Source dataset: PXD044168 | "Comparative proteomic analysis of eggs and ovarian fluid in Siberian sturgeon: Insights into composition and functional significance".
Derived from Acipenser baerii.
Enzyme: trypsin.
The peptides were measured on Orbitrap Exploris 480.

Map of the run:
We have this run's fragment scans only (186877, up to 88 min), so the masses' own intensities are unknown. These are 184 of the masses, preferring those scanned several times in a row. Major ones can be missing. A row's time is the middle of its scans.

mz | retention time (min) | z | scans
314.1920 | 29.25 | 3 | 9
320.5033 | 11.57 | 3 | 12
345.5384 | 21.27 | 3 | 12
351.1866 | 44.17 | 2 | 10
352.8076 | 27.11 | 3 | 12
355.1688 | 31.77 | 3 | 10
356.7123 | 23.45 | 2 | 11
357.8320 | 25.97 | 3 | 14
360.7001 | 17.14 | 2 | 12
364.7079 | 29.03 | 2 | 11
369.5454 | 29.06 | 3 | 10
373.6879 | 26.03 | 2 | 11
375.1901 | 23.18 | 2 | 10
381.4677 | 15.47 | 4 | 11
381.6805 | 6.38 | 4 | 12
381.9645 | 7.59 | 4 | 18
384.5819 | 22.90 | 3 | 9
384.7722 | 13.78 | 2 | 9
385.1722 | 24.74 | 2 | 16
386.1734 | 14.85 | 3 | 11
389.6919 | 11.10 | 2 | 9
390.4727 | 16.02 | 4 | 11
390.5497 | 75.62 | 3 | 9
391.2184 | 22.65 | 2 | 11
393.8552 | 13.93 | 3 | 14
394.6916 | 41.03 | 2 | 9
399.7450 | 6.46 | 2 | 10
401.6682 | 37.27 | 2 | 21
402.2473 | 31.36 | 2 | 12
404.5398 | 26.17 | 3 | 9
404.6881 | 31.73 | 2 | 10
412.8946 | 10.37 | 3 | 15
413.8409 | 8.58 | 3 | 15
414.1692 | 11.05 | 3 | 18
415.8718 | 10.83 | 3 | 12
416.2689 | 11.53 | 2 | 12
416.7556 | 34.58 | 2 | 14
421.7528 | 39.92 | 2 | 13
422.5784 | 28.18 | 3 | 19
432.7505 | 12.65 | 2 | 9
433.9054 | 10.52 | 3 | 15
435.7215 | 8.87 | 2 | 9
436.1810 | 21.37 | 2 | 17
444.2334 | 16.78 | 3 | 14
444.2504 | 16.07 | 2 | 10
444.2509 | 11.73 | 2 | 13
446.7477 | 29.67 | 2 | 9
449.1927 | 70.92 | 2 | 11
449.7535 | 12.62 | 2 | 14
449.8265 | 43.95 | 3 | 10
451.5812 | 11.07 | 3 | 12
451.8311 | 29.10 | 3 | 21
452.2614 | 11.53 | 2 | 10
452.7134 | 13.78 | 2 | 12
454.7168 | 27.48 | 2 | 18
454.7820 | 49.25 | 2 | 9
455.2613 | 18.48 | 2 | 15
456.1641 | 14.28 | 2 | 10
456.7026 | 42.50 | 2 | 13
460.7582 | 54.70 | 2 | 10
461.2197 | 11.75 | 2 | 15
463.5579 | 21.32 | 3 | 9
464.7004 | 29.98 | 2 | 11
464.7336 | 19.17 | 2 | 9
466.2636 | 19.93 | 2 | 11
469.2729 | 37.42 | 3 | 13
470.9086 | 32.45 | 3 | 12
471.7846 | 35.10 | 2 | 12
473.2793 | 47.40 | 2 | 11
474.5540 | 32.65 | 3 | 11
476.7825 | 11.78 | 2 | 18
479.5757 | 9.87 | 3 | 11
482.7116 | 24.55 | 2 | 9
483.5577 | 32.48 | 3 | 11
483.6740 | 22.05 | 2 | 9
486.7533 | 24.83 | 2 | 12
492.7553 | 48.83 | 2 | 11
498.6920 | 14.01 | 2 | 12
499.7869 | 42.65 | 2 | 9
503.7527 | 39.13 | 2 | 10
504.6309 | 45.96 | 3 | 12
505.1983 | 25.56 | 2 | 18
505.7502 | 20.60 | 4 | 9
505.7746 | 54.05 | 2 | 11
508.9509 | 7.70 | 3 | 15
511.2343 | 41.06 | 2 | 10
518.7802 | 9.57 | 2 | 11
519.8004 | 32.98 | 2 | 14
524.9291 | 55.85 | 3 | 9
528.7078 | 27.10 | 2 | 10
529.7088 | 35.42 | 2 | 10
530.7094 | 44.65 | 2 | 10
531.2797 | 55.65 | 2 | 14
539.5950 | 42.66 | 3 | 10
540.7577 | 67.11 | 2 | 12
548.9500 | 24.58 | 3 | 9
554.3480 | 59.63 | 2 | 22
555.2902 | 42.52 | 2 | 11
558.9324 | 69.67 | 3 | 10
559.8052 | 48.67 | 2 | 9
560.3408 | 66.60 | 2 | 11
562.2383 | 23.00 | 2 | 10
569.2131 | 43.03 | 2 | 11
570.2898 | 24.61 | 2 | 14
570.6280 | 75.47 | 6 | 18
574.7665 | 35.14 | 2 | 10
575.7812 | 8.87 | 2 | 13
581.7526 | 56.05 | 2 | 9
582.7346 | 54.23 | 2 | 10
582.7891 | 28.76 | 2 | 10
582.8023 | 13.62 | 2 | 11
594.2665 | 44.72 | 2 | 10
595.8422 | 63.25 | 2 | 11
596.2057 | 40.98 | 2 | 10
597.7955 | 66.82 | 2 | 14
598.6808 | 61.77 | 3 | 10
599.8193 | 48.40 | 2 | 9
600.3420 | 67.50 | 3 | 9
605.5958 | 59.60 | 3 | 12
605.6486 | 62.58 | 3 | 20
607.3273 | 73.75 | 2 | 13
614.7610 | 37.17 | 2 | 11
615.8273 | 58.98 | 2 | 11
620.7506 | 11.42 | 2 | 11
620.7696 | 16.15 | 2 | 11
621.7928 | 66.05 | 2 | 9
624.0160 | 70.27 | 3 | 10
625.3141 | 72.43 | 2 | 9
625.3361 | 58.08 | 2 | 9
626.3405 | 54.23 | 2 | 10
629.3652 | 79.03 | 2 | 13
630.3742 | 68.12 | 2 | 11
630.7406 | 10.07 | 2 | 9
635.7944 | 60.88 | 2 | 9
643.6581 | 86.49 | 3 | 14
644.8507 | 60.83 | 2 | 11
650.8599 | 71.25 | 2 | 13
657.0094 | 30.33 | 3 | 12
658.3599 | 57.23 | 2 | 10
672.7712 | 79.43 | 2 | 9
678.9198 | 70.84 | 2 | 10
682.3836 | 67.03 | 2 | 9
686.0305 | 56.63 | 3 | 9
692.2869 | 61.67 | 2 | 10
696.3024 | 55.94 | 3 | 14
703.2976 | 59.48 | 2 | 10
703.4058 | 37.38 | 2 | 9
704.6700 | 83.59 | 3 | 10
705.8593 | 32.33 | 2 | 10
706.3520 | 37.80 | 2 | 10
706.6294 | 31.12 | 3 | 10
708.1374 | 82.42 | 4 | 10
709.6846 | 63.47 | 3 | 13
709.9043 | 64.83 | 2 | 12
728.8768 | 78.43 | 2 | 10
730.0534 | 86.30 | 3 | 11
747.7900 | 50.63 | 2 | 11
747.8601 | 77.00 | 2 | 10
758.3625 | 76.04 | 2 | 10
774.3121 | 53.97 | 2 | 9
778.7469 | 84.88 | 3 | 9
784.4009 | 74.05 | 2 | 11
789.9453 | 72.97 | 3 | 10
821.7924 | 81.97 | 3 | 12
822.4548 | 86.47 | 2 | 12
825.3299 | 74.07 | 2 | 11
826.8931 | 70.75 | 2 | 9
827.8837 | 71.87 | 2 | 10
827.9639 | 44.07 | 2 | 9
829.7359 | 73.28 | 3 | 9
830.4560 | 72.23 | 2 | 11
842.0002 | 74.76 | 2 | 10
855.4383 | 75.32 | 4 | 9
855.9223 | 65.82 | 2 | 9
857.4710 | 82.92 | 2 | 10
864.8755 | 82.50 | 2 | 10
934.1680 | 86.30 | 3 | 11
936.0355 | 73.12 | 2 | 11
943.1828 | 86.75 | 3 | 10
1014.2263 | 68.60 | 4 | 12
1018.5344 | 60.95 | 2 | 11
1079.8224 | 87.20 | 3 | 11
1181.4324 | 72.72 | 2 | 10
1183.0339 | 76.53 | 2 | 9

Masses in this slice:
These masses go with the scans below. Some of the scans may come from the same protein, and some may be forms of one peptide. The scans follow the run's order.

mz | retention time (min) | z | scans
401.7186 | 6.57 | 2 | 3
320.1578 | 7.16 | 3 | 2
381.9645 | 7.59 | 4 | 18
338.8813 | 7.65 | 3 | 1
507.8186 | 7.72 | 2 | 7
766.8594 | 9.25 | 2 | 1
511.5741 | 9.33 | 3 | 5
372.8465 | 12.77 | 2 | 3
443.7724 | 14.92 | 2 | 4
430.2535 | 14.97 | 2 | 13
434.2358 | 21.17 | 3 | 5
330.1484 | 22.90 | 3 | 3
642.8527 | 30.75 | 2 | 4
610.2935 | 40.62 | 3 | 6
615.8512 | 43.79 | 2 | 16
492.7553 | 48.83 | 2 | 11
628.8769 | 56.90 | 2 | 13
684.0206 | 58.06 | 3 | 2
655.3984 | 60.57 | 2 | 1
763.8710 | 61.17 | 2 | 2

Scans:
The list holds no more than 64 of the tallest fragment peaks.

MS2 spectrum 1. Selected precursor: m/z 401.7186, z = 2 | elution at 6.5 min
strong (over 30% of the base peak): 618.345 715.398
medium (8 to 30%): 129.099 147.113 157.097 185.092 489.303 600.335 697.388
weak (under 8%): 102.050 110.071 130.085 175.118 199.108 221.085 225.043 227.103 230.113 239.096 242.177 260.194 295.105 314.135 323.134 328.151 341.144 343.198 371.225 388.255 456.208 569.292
Ranked matches:
#1 SPETQIK (99%)
Peak annotations: 130.085 -> y1-NH3; 147.113 -> y1; 157.097 -> a2; 185.092 -> b2; 199.108 -> internal PE-CO; 227.103 -> internal PE; 230.113 -> internal TQ; 260.194 -> y2; 314.135 -> b3; 328.151 -> internal PET; 343.198 -> internal TQI; 371.225 -> y3-NH3; 388.255 -> y3; 456.208 -> internal PETQ; 489.303 -> y4; 569.292 -> internal PETQI; 600.335 -> y5-H2O; 618.345 -> y5; 697.388 -> y6-H2O; 715.398 -> y6

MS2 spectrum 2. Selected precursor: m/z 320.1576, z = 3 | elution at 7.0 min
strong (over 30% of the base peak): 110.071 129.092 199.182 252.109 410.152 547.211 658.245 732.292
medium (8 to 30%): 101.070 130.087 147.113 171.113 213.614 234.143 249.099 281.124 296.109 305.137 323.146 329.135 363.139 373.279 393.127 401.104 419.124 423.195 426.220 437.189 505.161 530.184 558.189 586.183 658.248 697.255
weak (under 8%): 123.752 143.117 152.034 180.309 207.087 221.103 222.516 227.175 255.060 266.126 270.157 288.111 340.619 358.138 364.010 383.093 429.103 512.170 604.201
Ranked matches:
#1 IIGQHNC[Methylthio]K (99%)
Peak annotations: 101.070 -> immonium Q; 110.071 -> immonium H; 130.087 -> y1-NH3; 143.117 -> internal IG-CO; 147.113 -> y1; 171.113 -> internal IG; 199.182 -> a2; 227.175 -> b2; 252.109 -> internal HN; 266.126 -> internal QH; 296.109 -> y2; 323.146 -> internal GQH; 358.138 -> y6-NH3^2; 393.127 -> y3-NH3; 401.104 -> internal HNC[Methylthio]; 410.152 -> y3; 423.195 -> y7^2; 437.189 -> internal GQHN; 530.184 -> y4-NH3; 547.211 -> y4; 658.245 -> y5-NH3; 732.292 -> y6

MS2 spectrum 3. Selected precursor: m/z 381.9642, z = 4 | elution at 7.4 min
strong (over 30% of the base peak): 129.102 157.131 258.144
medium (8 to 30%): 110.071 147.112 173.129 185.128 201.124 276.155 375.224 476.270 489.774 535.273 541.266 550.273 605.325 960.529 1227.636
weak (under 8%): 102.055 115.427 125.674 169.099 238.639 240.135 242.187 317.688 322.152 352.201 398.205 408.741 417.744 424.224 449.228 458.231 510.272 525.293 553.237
Ranked matches:
#1 IALKPSHSSGATVEK (99%)
Peak annotations: 102.055 -> immonium E; 110.071 -> immonium H; 129.102 -> y1-H2O; 147.112 -> y1; 157.131 -> a2; 173.129 -> internal TV-CO; 185.128 -> b2; 201.124 -> internal TV; 238.639 -> y4^2; 242.187 -> internal LK; 258.144 -> y2-H2O; 276.155 -> y2; 322.152 -> internal PSH; 375.224 -> y3; 408.741 -> b8-H2O^2; 417.744 -> b8^2; 449.228 -> y9-H2O^2; 458.231 -> y9^2; 476.270 -> y4; 489.774 -> b10^2; 525.293 -> b11^2; 541.266 -> y11-H2O^2; 550.273 -> y11^2; 553.237 -> internal PSHSSG; 960.529 -> b10-H2O; 1227.636 -> y12

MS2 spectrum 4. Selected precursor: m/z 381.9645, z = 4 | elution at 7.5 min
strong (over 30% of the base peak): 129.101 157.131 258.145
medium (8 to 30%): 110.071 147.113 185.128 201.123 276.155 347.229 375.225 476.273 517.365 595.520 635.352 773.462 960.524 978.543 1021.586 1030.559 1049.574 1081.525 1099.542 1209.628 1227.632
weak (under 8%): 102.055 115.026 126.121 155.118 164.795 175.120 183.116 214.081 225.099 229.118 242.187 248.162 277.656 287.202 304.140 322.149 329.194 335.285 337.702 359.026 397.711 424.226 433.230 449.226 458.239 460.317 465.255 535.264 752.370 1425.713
The same precursor as scan 3 and at about the same time. Recurring here: that scan's b2, y1, y2, y3, y4 and y12.
Ranked matches:
#1 IALKPSHSSGATVEK (99%)
Peak annotations: 102.055 -> immonium E; 110.071 -> immonium H; 129.101 -> y1-H2O; 147.113 -> y1; 157.131 -> a2; 185.128 -> b2; 201.123 -> internal TV; 225.099 -> internal SH; 229.118 -> internal VE; 242.187 -> internal LK; 258.145 -> y2-H2O; 276.155 -> y2; 304.140 -> internal PSH-H2O; 322.149 -> internal PSH; 375.225 -> y3; 449.226 -> y9-H2O^2; 476.273 -> y4; 960.524 -> b10-H2O; 978.543 -> b10; 1021.586 -> a11; 1049.574 -> b11; 1081.525 -> y11-H2O; 1099.542 -> y11; 1209.628 -> y12-H2O; 1227.632 -> y12

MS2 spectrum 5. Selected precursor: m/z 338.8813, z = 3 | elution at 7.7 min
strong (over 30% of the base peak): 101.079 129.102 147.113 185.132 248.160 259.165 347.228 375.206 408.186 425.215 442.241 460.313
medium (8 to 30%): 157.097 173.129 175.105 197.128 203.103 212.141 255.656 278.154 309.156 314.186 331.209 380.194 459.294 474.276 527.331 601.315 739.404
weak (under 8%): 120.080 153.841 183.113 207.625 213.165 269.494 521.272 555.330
Ranked matches:
#1 KANQIIVTK (99%)
Peak annotations: 129.102 -> y1-H2O; 147.113 -> y1; 183.113 -> b2-NH3; 248.160 -> y2; 314.186 -> b3; 347.228 -> y3; 425.215 -> b4-NH3; 442.241 -> b4; 460.313 -> y4; 527.331 -> a5; 555.330 -> b5

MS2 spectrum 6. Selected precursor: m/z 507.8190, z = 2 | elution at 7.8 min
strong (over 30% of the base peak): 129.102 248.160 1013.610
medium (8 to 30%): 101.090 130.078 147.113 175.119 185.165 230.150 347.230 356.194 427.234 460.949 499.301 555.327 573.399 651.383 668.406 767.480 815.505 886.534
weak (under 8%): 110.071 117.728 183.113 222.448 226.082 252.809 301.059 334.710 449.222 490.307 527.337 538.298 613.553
Same neutral mass as scan 5, at another charge and at about the same time. Recurring here: scan 5's b5, y1, y2 and y3.
Ranked matches:
#1 KANQIIVTK (99%)
Peak annotations: 129.102 -> y1-H2O; 147.113 -> y1; 183.113 -> b2-NH3; 230.150 -> y2-H2O; 248.160 -> y2; 334.710 -> b6^2; 347.230 -> y3; 356.194 -> internal NQI; 427.234 -> internal ANQI; 499.301 -> precursor-NH3^2; 538.298 -> b5-NH3; 555.327 -> b5; 573.399 -> y5; 651.383 -> b6-NH3; 668.406 -> b6; 767.480 -> b7; 815.505 -> y7; 886.534 -> y8

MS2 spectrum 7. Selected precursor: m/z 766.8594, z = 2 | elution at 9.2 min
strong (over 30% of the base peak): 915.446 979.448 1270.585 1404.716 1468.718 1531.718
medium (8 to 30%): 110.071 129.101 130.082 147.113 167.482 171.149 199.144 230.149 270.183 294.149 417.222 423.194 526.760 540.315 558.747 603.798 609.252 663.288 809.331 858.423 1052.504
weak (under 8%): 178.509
Ranked matches:
#1 VVAM[Oxidation]HGLAEADEM[Oxidation]K (99%)
Peak annotations: 110.071 -> immonium H; 129.101 -> y1-H2O; 147.113 -> y1; 171.149 -> a2; 199.144 -> b2; 230.149 -> y2-CH4SO; 270.183 -> b3; 294.149 -> y2; 417.222 -> b4; 423.194 -> y3; 558.747 -> y10^2; 609.252 -> y5; 809.331 -> y7; 858.423 -> y8-CH4SO; 915.446 -> y9-CH4SO; 979.448 -> y9; 1052.504 -> y10-CH4SO; 1270.585 -> y12-CH4SO

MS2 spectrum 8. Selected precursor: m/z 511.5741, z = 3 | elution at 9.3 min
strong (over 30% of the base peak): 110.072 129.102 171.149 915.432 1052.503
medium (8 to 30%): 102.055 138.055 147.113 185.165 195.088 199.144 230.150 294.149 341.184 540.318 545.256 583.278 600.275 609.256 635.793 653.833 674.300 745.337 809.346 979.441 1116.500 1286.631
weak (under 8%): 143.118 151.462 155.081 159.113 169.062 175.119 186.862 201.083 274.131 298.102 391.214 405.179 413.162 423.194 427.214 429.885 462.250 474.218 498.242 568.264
The same neutral mass as scan 7, at another charge and at about the same time. The peaks in common include scan 7's b2, y1, y2, y3, y5, y7 and y9.
Ranked matches:
#1 VVAM[Oxidation]HGLAEADEM[Oxidation]K (99%)
Peak annotations: 102.055 -> immonium E; 110.072 -> immonium H; 129.102 -> y1-H2O; 147.113 -> y1; 171.149 -> a2; 195.088 -> internal HG; 199.144 -> b2; 230.150 -> y2-CH4SO; 294.149 -> y2; 405.179 -> y7^2; 413.162 -> internal AM[Oxidation]HG; 423.194 -> y3; 474.218 -> y4-CH4SO; 545.256 -> y5-CH4SO; 609.256 -> y5; 674.300 -> y6-CH4SO; 745.337 -> y7-CH4SO; 809.346 -> y7; 979.441 -> y9; 1052.503 -> y10-CH4SO; 1116.500 -> y10

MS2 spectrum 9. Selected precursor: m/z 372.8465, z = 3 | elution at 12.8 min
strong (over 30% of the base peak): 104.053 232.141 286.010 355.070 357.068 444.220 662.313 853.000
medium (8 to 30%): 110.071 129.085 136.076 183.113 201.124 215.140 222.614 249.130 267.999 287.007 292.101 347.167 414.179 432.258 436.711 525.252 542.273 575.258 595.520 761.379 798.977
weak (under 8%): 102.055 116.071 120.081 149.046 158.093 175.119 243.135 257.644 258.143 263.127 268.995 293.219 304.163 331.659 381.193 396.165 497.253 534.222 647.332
Ranked matches:
#1 KEFHMPDGR (99%)
Peak annotations: 102.055 -> immonium E; 104.053 -> immonium M; 110.071 -> immonium H; 120.081 -> immonium F; 158.093 -> y1-NH3; 175.119 -> y1; 222.614 -> y4^2; 232.141 -> y2; 258.143 -> b2; 263.127 -> b4-NH3^2; 347.167 -> y3; 396.165 -> internal EFH-H2O; 414.179 -> internal EFH; 444.220 -> y4; 542.273 -> b4; 575.258 -> y5

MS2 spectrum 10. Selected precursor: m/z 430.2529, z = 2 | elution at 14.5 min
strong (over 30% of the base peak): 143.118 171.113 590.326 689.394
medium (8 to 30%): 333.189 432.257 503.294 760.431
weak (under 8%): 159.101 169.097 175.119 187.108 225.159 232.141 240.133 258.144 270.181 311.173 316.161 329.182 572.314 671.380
Ranked matches:
#1 VAVSAVTGR (99%)
Peak annotations: 143.118 -> a2; 169.097 -> internal VS-H2O; 171.113 -> b2; 175.119 -> y1; 187.108 -> internal VS; 232.141 -> y2; 240.133 -> internal AVS-H2O; 258.144 -> internal AVS; 270.181 -> b3; 316.161 -> y3-NH3; 329.182 -> internal AVSA; 333.189 -> y3; 432.257 -> y4; 503.294 -> y5; 572.314 -> y6-H2O; 590.326 -> y6; 671.380 -> y7-H2O; 689.394 -> y7; 760.431 -> y8

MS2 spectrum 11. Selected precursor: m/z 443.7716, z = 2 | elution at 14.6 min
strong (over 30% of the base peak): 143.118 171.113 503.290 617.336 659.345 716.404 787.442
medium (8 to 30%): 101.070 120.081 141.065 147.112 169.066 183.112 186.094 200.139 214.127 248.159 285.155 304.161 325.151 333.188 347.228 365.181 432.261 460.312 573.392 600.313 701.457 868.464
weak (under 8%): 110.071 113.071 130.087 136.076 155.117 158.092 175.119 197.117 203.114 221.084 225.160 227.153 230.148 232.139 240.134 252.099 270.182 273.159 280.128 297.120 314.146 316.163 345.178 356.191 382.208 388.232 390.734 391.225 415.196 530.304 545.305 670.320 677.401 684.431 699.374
Relative to scan 5, this peptide measures about 128.09 Da lighter. Recurring here: scan 5's y1, y2, y3 and y4. Moved by the same mass: that scan's b4 to 314.146 (b3 here).
Ranked matches:
#1 ANQIIVTK (90%)
Peak annotations: 101.070 -> immonium Q; 130.087 -> y1-NH3; 147.112 -> y1; 158.092 -> a2; 230.148 -> y2-H2O; 248.159 -> y2; 297.120 -> b3-NH3; 314.146 -> b3; 347.228 -> y3; 460.312 -> y4; 573.392 -> y5; 684.431 -> y6-NH3; 701.457 -> y6
Looks chimeric with: VAVNAVTGR (2+, m/z 443.76): 171.113 -> b2; 175.119 -> y1; 232.139 -> y2; 270.182 -> b3; 333.188 -> y3; 503.290 -> y5; 617.336 -> y6; 716.404 -> y7; 787.442 -> y8

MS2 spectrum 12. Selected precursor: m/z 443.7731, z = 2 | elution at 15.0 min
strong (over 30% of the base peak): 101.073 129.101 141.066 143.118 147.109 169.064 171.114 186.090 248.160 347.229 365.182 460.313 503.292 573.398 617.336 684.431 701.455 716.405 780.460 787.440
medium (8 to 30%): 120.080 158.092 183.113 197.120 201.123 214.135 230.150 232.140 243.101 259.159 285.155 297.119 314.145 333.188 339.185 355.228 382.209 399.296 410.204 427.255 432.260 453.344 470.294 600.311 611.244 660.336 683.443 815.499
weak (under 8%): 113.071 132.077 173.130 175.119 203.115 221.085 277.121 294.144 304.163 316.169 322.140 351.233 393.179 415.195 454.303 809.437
Same precursor as scan 11 and at about the same time. The peaks in common include that scan's b3, y2, y3, y4, y5 and y6.
Ranked matches:
#1 ANQIIVTK (99%)
Peak annotations: 129.101 -> y1-H2O; 158.092 -> a2; 169.064 -> b2-NH3; 173.130 -> internal VT-CO; 183.113 -> internal VT-H2O; 186.090 -> b2; 201.123 -> internal VT; 230.150 -> y2-H2O; 248.160 -> y2; 297.119 -> b3-NH3; 314.145 -> b3; 347.229 -> y3; 351.233 -> y6^2; 410.204 -> b4-NH3; 454.303 -> internal QIIV; 460.313 -> y4; 573.398 -> y5; 683.443 -> y6-H2O; 684.431 -> y6-NH3; 701.455 -> y6; 815.499 -> y7
Looks chimeric with: VAVNAVTGR (2+, m/z 443.76): 171.114 -> b2; 175.119 -> y1; 232.140 -> y2; 333.188 -> y3; 432.260 -> y4; 503.292 -> y5; 617.336 -> y6; 716.405 -> y7; 787.440 -> y8

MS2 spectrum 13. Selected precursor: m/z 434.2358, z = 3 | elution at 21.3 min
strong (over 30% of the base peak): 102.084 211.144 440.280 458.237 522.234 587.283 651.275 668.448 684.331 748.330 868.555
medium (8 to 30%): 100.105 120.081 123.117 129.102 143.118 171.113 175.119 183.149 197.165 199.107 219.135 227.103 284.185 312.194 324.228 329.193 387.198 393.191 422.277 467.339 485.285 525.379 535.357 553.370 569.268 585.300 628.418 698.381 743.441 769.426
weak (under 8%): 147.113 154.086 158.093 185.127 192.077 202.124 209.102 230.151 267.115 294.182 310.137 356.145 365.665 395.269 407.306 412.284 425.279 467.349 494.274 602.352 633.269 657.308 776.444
Ranked matches:
#1 KTPLLPEEAM[Oxidation]R (99%)
Peak annotations: 158.093 -> y1-NH3; 175.119 -> y1; 230.151 -> b2; 294.182 -> internal TPL-H2O; 312.194 -> internal TPL; 324.228 -> internal PLL; 329.193 -> y3-CH4SO; 356.145 -> internal PEE; 365.665 -> y6-H2O^2; 393.191 -> y3; 422.277 -> b4-H2O; 458.237 -> y4-CH4SO; 522.234 -> y4; 525.379 -> a5; 535.357 -> b5-H2O; 553.370 -> b5; 633.269 -> y5-H2O; 651.275 -> y5; 684.331 -> y6-CH4SO; 748.330 -> y6

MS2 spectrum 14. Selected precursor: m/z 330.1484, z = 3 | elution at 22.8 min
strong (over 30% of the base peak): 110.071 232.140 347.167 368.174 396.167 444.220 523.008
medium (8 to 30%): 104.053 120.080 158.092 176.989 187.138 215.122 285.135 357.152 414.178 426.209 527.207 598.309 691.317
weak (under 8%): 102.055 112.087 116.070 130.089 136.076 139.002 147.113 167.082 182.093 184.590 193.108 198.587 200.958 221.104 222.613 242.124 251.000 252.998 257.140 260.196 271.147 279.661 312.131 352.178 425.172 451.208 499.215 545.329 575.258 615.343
Relative to scan 9, the neutral mass is about 128.09 Da lighter. Shared peaks include that scan's y2, y3, y4, y4^2 and y5. Shifted by that mass: that scan's b4 to 414.178 (b3 here).
Ranked matches:
#1 EFHMPDGR (98%)
Peak annotations: 102.055 -> a1; 104.053 -> immonium M; 110.071 -> immonium H; 112.087 -> immonium R-NH3; 120.080 -> immonium F; 158.092 -> y1-NH3; 198.587 -> b3-H2O^2; 222.613 -> y4^2; 232.140 -> y2; 257.140 -> internal FH-CO; 285.135 -> internal FH; 347.167 -> y3; 396.167 -> b3-H2O; 414.178 -> b3; 426.209 -> y4-H2O; 444.220 -> y4; 527.207 -> b4-H2O; 575.258 -> y5

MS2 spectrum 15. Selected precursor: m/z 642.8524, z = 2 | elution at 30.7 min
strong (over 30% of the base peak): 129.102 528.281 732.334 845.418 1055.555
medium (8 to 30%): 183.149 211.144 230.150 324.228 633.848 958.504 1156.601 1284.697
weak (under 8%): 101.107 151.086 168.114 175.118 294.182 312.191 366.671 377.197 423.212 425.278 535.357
Relative to scan 13, this peptide measures about 16.00 Da lighter. Recurring here: scan 13's b2 and y1. Shifted by that mass: that scan's y3 to 377.197, y6 to 732.334.
Ranked matches:
#1 KTPLLPEEAMR (99%)
Peak annotations: 101.107 -> a1; 175.118 -> y1; 183.149 -> internal PL-CO; 211.144 -> internal PL; 230.150 -> b2; 294.182 -> internal TPL-H2O; 312.191 -> internal TPL; 324.228 -> internal PLL; 366.671 -> y6^2; 377.197 -> y3; 423.212 -> y7^2; 425.278 -> internal TPLL; 528.281 -> y9^2; 535.357 -> b5-H2O; 633.848 -> precursor-H2O^2; 732.334 -> y6; 845.418 -> y7; 958.504 -> y8; 1055.555 -> y9; 1156.601 -> y10; 1284.697 -> precursor

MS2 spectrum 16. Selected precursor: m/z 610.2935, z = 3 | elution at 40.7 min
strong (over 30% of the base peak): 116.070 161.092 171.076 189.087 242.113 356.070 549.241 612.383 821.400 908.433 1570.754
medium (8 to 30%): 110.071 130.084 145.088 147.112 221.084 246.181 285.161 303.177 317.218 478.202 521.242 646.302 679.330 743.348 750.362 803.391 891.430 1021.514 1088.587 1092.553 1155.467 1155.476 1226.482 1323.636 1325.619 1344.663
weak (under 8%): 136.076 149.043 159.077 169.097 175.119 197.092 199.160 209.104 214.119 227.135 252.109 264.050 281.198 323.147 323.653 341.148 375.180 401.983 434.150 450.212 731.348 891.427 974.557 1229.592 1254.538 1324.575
Ranked matches:
#1 STAPENHALSAAC[Methylthio]NVAVK (99%)
Peak annotations: 110.071 -> immonium H; 147.112 -> y1; 159.077 -> internal SA; 161.092 -> a2; 169.097 -> internal AP; 171.076 -> b2-H2O; 189.087 -> b2; 209.104 -> internal HA; 214.119 -> internal NV; 242.113 -> b3-H2O; 246.181 -> y2; 252.109 -> internal NH; 317.218 -> y3; 323.147 -> internal NHA; 341.148 -> internal PEN; 434.150 -> internal AC[Methylthio]NV; 478.202 -> internal PENH; 549.241 -> internal PENHA; 679.330 -> y6; 750.362 -> y7; 821.400 -> y8; 908.433 -> y9; 1021.514 -> y10; 1092.553 -> y11

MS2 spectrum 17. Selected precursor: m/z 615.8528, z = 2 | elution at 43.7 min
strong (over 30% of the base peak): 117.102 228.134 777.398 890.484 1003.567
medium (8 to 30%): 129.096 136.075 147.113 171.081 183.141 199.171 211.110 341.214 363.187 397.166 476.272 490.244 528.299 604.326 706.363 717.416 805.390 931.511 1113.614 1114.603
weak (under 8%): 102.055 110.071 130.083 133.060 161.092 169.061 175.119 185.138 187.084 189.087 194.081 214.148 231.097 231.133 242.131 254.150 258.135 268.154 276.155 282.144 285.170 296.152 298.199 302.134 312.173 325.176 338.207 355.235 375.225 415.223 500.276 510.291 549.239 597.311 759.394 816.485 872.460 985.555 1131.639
Ranked matches:
#1 VQLLATEISEK (99%)
Peak annotations: 102.055 -> immonium E; 147.113 -> y1; 211.110 -> b2-NH3; 228.134 -> b2; 231.097 -> internal TE; 276.155 -> y2; 302.134 -> internal ATE; 355.235 -> internal QLL; 363.187 -> y3; 476.272 -> y4; 706.363 -> y6; 759.394 -> y7-H2O; 777.398 -> y7; 890.484 -> y8; 985.555 -> y9-H2O; 1003.567 -> y9; 1113.614 -> y10-H2O; 1114.603 -> y10-NH3

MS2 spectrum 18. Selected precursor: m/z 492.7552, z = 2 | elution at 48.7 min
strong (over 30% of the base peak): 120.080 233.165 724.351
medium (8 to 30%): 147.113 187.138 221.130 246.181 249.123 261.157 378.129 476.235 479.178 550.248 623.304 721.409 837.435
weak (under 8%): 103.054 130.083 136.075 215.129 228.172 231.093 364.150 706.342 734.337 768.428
Ranked matches:
#1 FITFDDVK (99%)
Peak annotations: 120.080 -> immonium F; 147.113 -> y1; 221.130 -> internal TF-CO; 228.172 -> y2-H2O; 233.165 -> a2; 246.181 -> y2; 249.123 -> internal TF; 261.157 -> b2; 364.150 -> internal TFD; 378.129 -> internal FDD; 476.235 -> y4; 479.178 -> internal TFDD; 623.304 -> y5; 706.342 -> y6-H2O; 724.351 -> y6; 837.435 -> y7

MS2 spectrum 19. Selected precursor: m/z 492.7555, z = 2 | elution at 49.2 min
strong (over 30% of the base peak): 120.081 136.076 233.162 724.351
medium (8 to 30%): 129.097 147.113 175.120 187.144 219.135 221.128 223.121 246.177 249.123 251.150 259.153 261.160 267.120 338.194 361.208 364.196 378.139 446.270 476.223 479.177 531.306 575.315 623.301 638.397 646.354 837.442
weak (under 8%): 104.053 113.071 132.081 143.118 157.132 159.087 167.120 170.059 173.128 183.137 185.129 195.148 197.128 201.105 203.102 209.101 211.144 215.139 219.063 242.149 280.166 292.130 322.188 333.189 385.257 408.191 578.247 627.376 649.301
The same precursor as scan 18 and at about the same time. The peaks in common include scan 18's b2, y1, y5, y6 and y7.
Ranked matches:
#1 FITFDDVK (99%)
Peak annotations: 120.081 -> immonium F; 147.113 -> y1; 187.144 -> internal IT-CO; 197.128 -> internal IT-H2O; 215.139 -> internal IT; 221.128 -> internal TF-CO; 233.162 -> a2; 249.123 -> internal TF; 261.160 -> b2; 361.208 -> y3; 479.177 -> internal TFDD; 623.301 -> y5; 724.351 -> y6; 837.442 -> y7

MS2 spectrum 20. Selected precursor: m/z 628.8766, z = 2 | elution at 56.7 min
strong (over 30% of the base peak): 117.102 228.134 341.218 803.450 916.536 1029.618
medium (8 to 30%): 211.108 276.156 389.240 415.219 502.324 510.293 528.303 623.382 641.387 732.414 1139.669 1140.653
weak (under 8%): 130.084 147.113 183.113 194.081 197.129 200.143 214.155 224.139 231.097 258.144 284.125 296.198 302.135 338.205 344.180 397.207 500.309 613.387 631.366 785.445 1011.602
Ranked matches:
#1 VQLLATEIIEK (99%)
Peak annotations: 147.113 -> y1; 211.108 -> b2-NH3; 228.134 -> b2; 231.097 -> internal TE; 258.144 -> y2-H2O; 276.156 -> y2; 284.125 -> internal ATE-H2O; 302.135 -> internal ATE; 341.218 -> b3; 344.180 -> internal TEI; 389.240 -> y3; 415.219 -> internal LATE; 502.324 -> y4; 631.366 -> y5; 732.414 -> y6; 785.445 -> y7-H2O; 803.450 -> y7; 916.536 -> y8; 1011.602 -> y9-H2O; 1029.618 -> y9; 1139.669 -> y10-H2O; 1140.653 -> y10-NH3

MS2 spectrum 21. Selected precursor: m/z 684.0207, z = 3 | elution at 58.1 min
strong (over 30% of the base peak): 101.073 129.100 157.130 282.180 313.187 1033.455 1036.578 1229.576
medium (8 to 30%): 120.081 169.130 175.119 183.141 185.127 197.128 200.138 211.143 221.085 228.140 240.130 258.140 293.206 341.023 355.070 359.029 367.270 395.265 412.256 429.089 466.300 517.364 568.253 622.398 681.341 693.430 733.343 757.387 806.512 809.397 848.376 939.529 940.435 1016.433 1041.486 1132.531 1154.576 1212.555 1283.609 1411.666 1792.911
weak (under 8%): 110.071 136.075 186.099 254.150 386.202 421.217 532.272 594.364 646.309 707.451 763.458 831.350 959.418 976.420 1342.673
Ranked matches:
#1 KEPGKVQELTMQLFMDR (99%)
Peak annotations: 120.081 -> immonium F; 175.119 -> y1; 240.130 -> b2-H2O; 258.140 -> b2; 568.253 -> y4; 681.341 -> y5; 809.397 -> y6; 940.435 -> y7; 1041.486 -> y8; 1154.576 -> y9; 1283.609 -> y10; 1411.666 -> y11; 1792.911 -> y15

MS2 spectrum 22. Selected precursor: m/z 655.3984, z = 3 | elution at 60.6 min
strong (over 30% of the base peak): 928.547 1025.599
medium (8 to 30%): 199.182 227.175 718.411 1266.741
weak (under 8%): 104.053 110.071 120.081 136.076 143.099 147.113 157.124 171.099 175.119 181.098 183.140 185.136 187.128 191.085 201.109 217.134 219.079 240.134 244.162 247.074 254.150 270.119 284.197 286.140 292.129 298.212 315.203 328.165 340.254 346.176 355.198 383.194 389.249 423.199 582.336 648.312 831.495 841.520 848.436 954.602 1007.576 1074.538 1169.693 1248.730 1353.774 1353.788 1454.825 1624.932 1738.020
Ranked matches:
#1 IILAVTSPNTIDAVIKAPK (99%)
Peak annotations: 147.113 -> y1; 199.182 -> a2; 227.175 -> b2; 244.162 -> y2; 284.197 -> internal LAV; 286.140 -> internal TSP; 298.212 -> internal ILA; 315.203 -> y3; 340.254 -> b3; 841.520 -> y8; 954.602 -> y9; 1169.693 -> y11; 1248.730 -> y12-H2O; 1266.741 -> y12; 1353.774 -> y13; 1454.825 -> y14; 1624.932 -> y16; 1738.020 -> y17

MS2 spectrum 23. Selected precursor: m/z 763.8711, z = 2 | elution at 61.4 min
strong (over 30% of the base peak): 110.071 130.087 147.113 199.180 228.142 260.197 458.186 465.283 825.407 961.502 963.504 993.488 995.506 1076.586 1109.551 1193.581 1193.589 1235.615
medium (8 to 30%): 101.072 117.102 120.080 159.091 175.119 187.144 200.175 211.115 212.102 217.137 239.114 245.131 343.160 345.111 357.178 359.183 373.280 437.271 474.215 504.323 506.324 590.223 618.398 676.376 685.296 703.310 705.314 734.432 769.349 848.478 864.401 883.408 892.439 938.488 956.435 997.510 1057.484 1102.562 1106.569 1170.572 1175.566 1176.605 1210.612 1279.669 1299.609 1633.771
Ranked matches:
#1 VQELTMQLFM[Oxidation]DR (85%)
#2 VQELTM[Oxidation]QLFMDR (5%)
The site of the modification is ambiguous.
Peak annotations under the best match: 101.072 -> immonium Q; 120.080 -> immonium F; 175.119 -> y1; 357.178 -> b3; 892.439 -> y7-CH4SO; 956.435 -> y7; 993.488 -> y8-CH4SO; 1057.484 -> y8; 1106.569 -> y9-CH4SO; 1170.572 -> y9; 1235.615 -> y10-CH4SO; 1299.609 -> y10

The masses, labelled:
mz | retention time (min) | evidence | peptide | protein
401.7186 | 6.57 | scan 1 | SPETQIK | a variant or close relative of Vitellogenin (E1AW13)
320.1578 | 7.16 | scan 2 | IIGQHNC[Methylthio]K | a variant or close relative of Vitellogenin (E1AW13)
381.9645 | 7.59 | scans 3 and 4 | IALKPSHSSGATVEK | a variant or close relative of Vitellogenin (E1AW13)
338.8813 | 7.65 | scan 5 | KANQIIVTK | a variant or close relative of Vitellogenin (E1AW13)
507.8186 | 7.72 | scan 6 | KANQIIVTK | a variant or close relative of Vitellogenin (E1AW13)
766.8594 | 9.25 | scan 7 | VVAM[Oxidation]HGLAEADEM[Oxidation]K | a variant or close relative of Vitellogenin (E1AW13)
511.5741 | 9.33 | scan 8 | VVAM[Oxidation]HGLAEADEM[Oxidation]K | a variant or close relative of Vitellogenin (E1AW13)
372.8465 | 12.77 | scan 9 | KEFHMPDGR | a variant or close relative of Vitellogenin (E1AW13)
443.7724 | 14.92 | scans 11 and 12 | ANQIIVTK | a variant or close relative of Vitellogenin (E1AW13)
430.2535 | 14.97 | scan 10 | VAVSAVTGR | a variant or close relative of Vitellogenin (E1AW13)
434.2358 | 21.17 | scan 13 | KTPLLPEEAM[Oxidation]R | a variant or close relative of Vitellogenin (E1AW13)
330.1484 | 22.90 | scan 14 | EFHMPDGR | a variant or close relative of Vitellogenin (E1AW13)
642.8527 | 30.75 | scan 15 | KTPLLPEEAMR | a variant or close relative of Vitellogenin (E1AW13)
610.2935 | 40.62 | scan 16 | STAPENHALSAAC[Methylthio]NVAVK | a variant or close relative of Vitellogenin (E1AW13)
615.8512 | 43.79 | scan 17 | VQLLATEISEK | a variant or close relative of Vitellogenin (E1AW13)
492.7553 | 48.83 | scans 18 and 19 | FITFDDVK | a variant or close relative of Vitellogenin (E1AW13)
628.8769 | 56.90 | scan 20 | VQLLATEIIEK | a variant or close relative of Vitellogenin (E1AW13)
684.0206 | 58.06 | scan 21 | KEPGKVQELTMQLFMDR | a variant or close relative of Vitellogenin (E1AW13)
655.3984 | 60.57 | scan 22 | IILAVTSPNTIDAVIKAPK | a variant or close relative of Vitellogenin (E1AW13)
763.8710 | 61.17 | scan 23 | VQELTMQLFM[Oxidation]DR (site uncertain) | a variant or close relative of Vitellogenin (E1AW13)

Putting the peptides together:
- Scans 1, 2, 3, 4, 5, 6, 7, 8, 9, 10, 11, 12, 13, 14, 15, 16, 17, 18, 19, 20, 21, 22 and 23: 17 peptides of Vitellogenin (E1AW13, Acipenser baerii) or of its close relatives.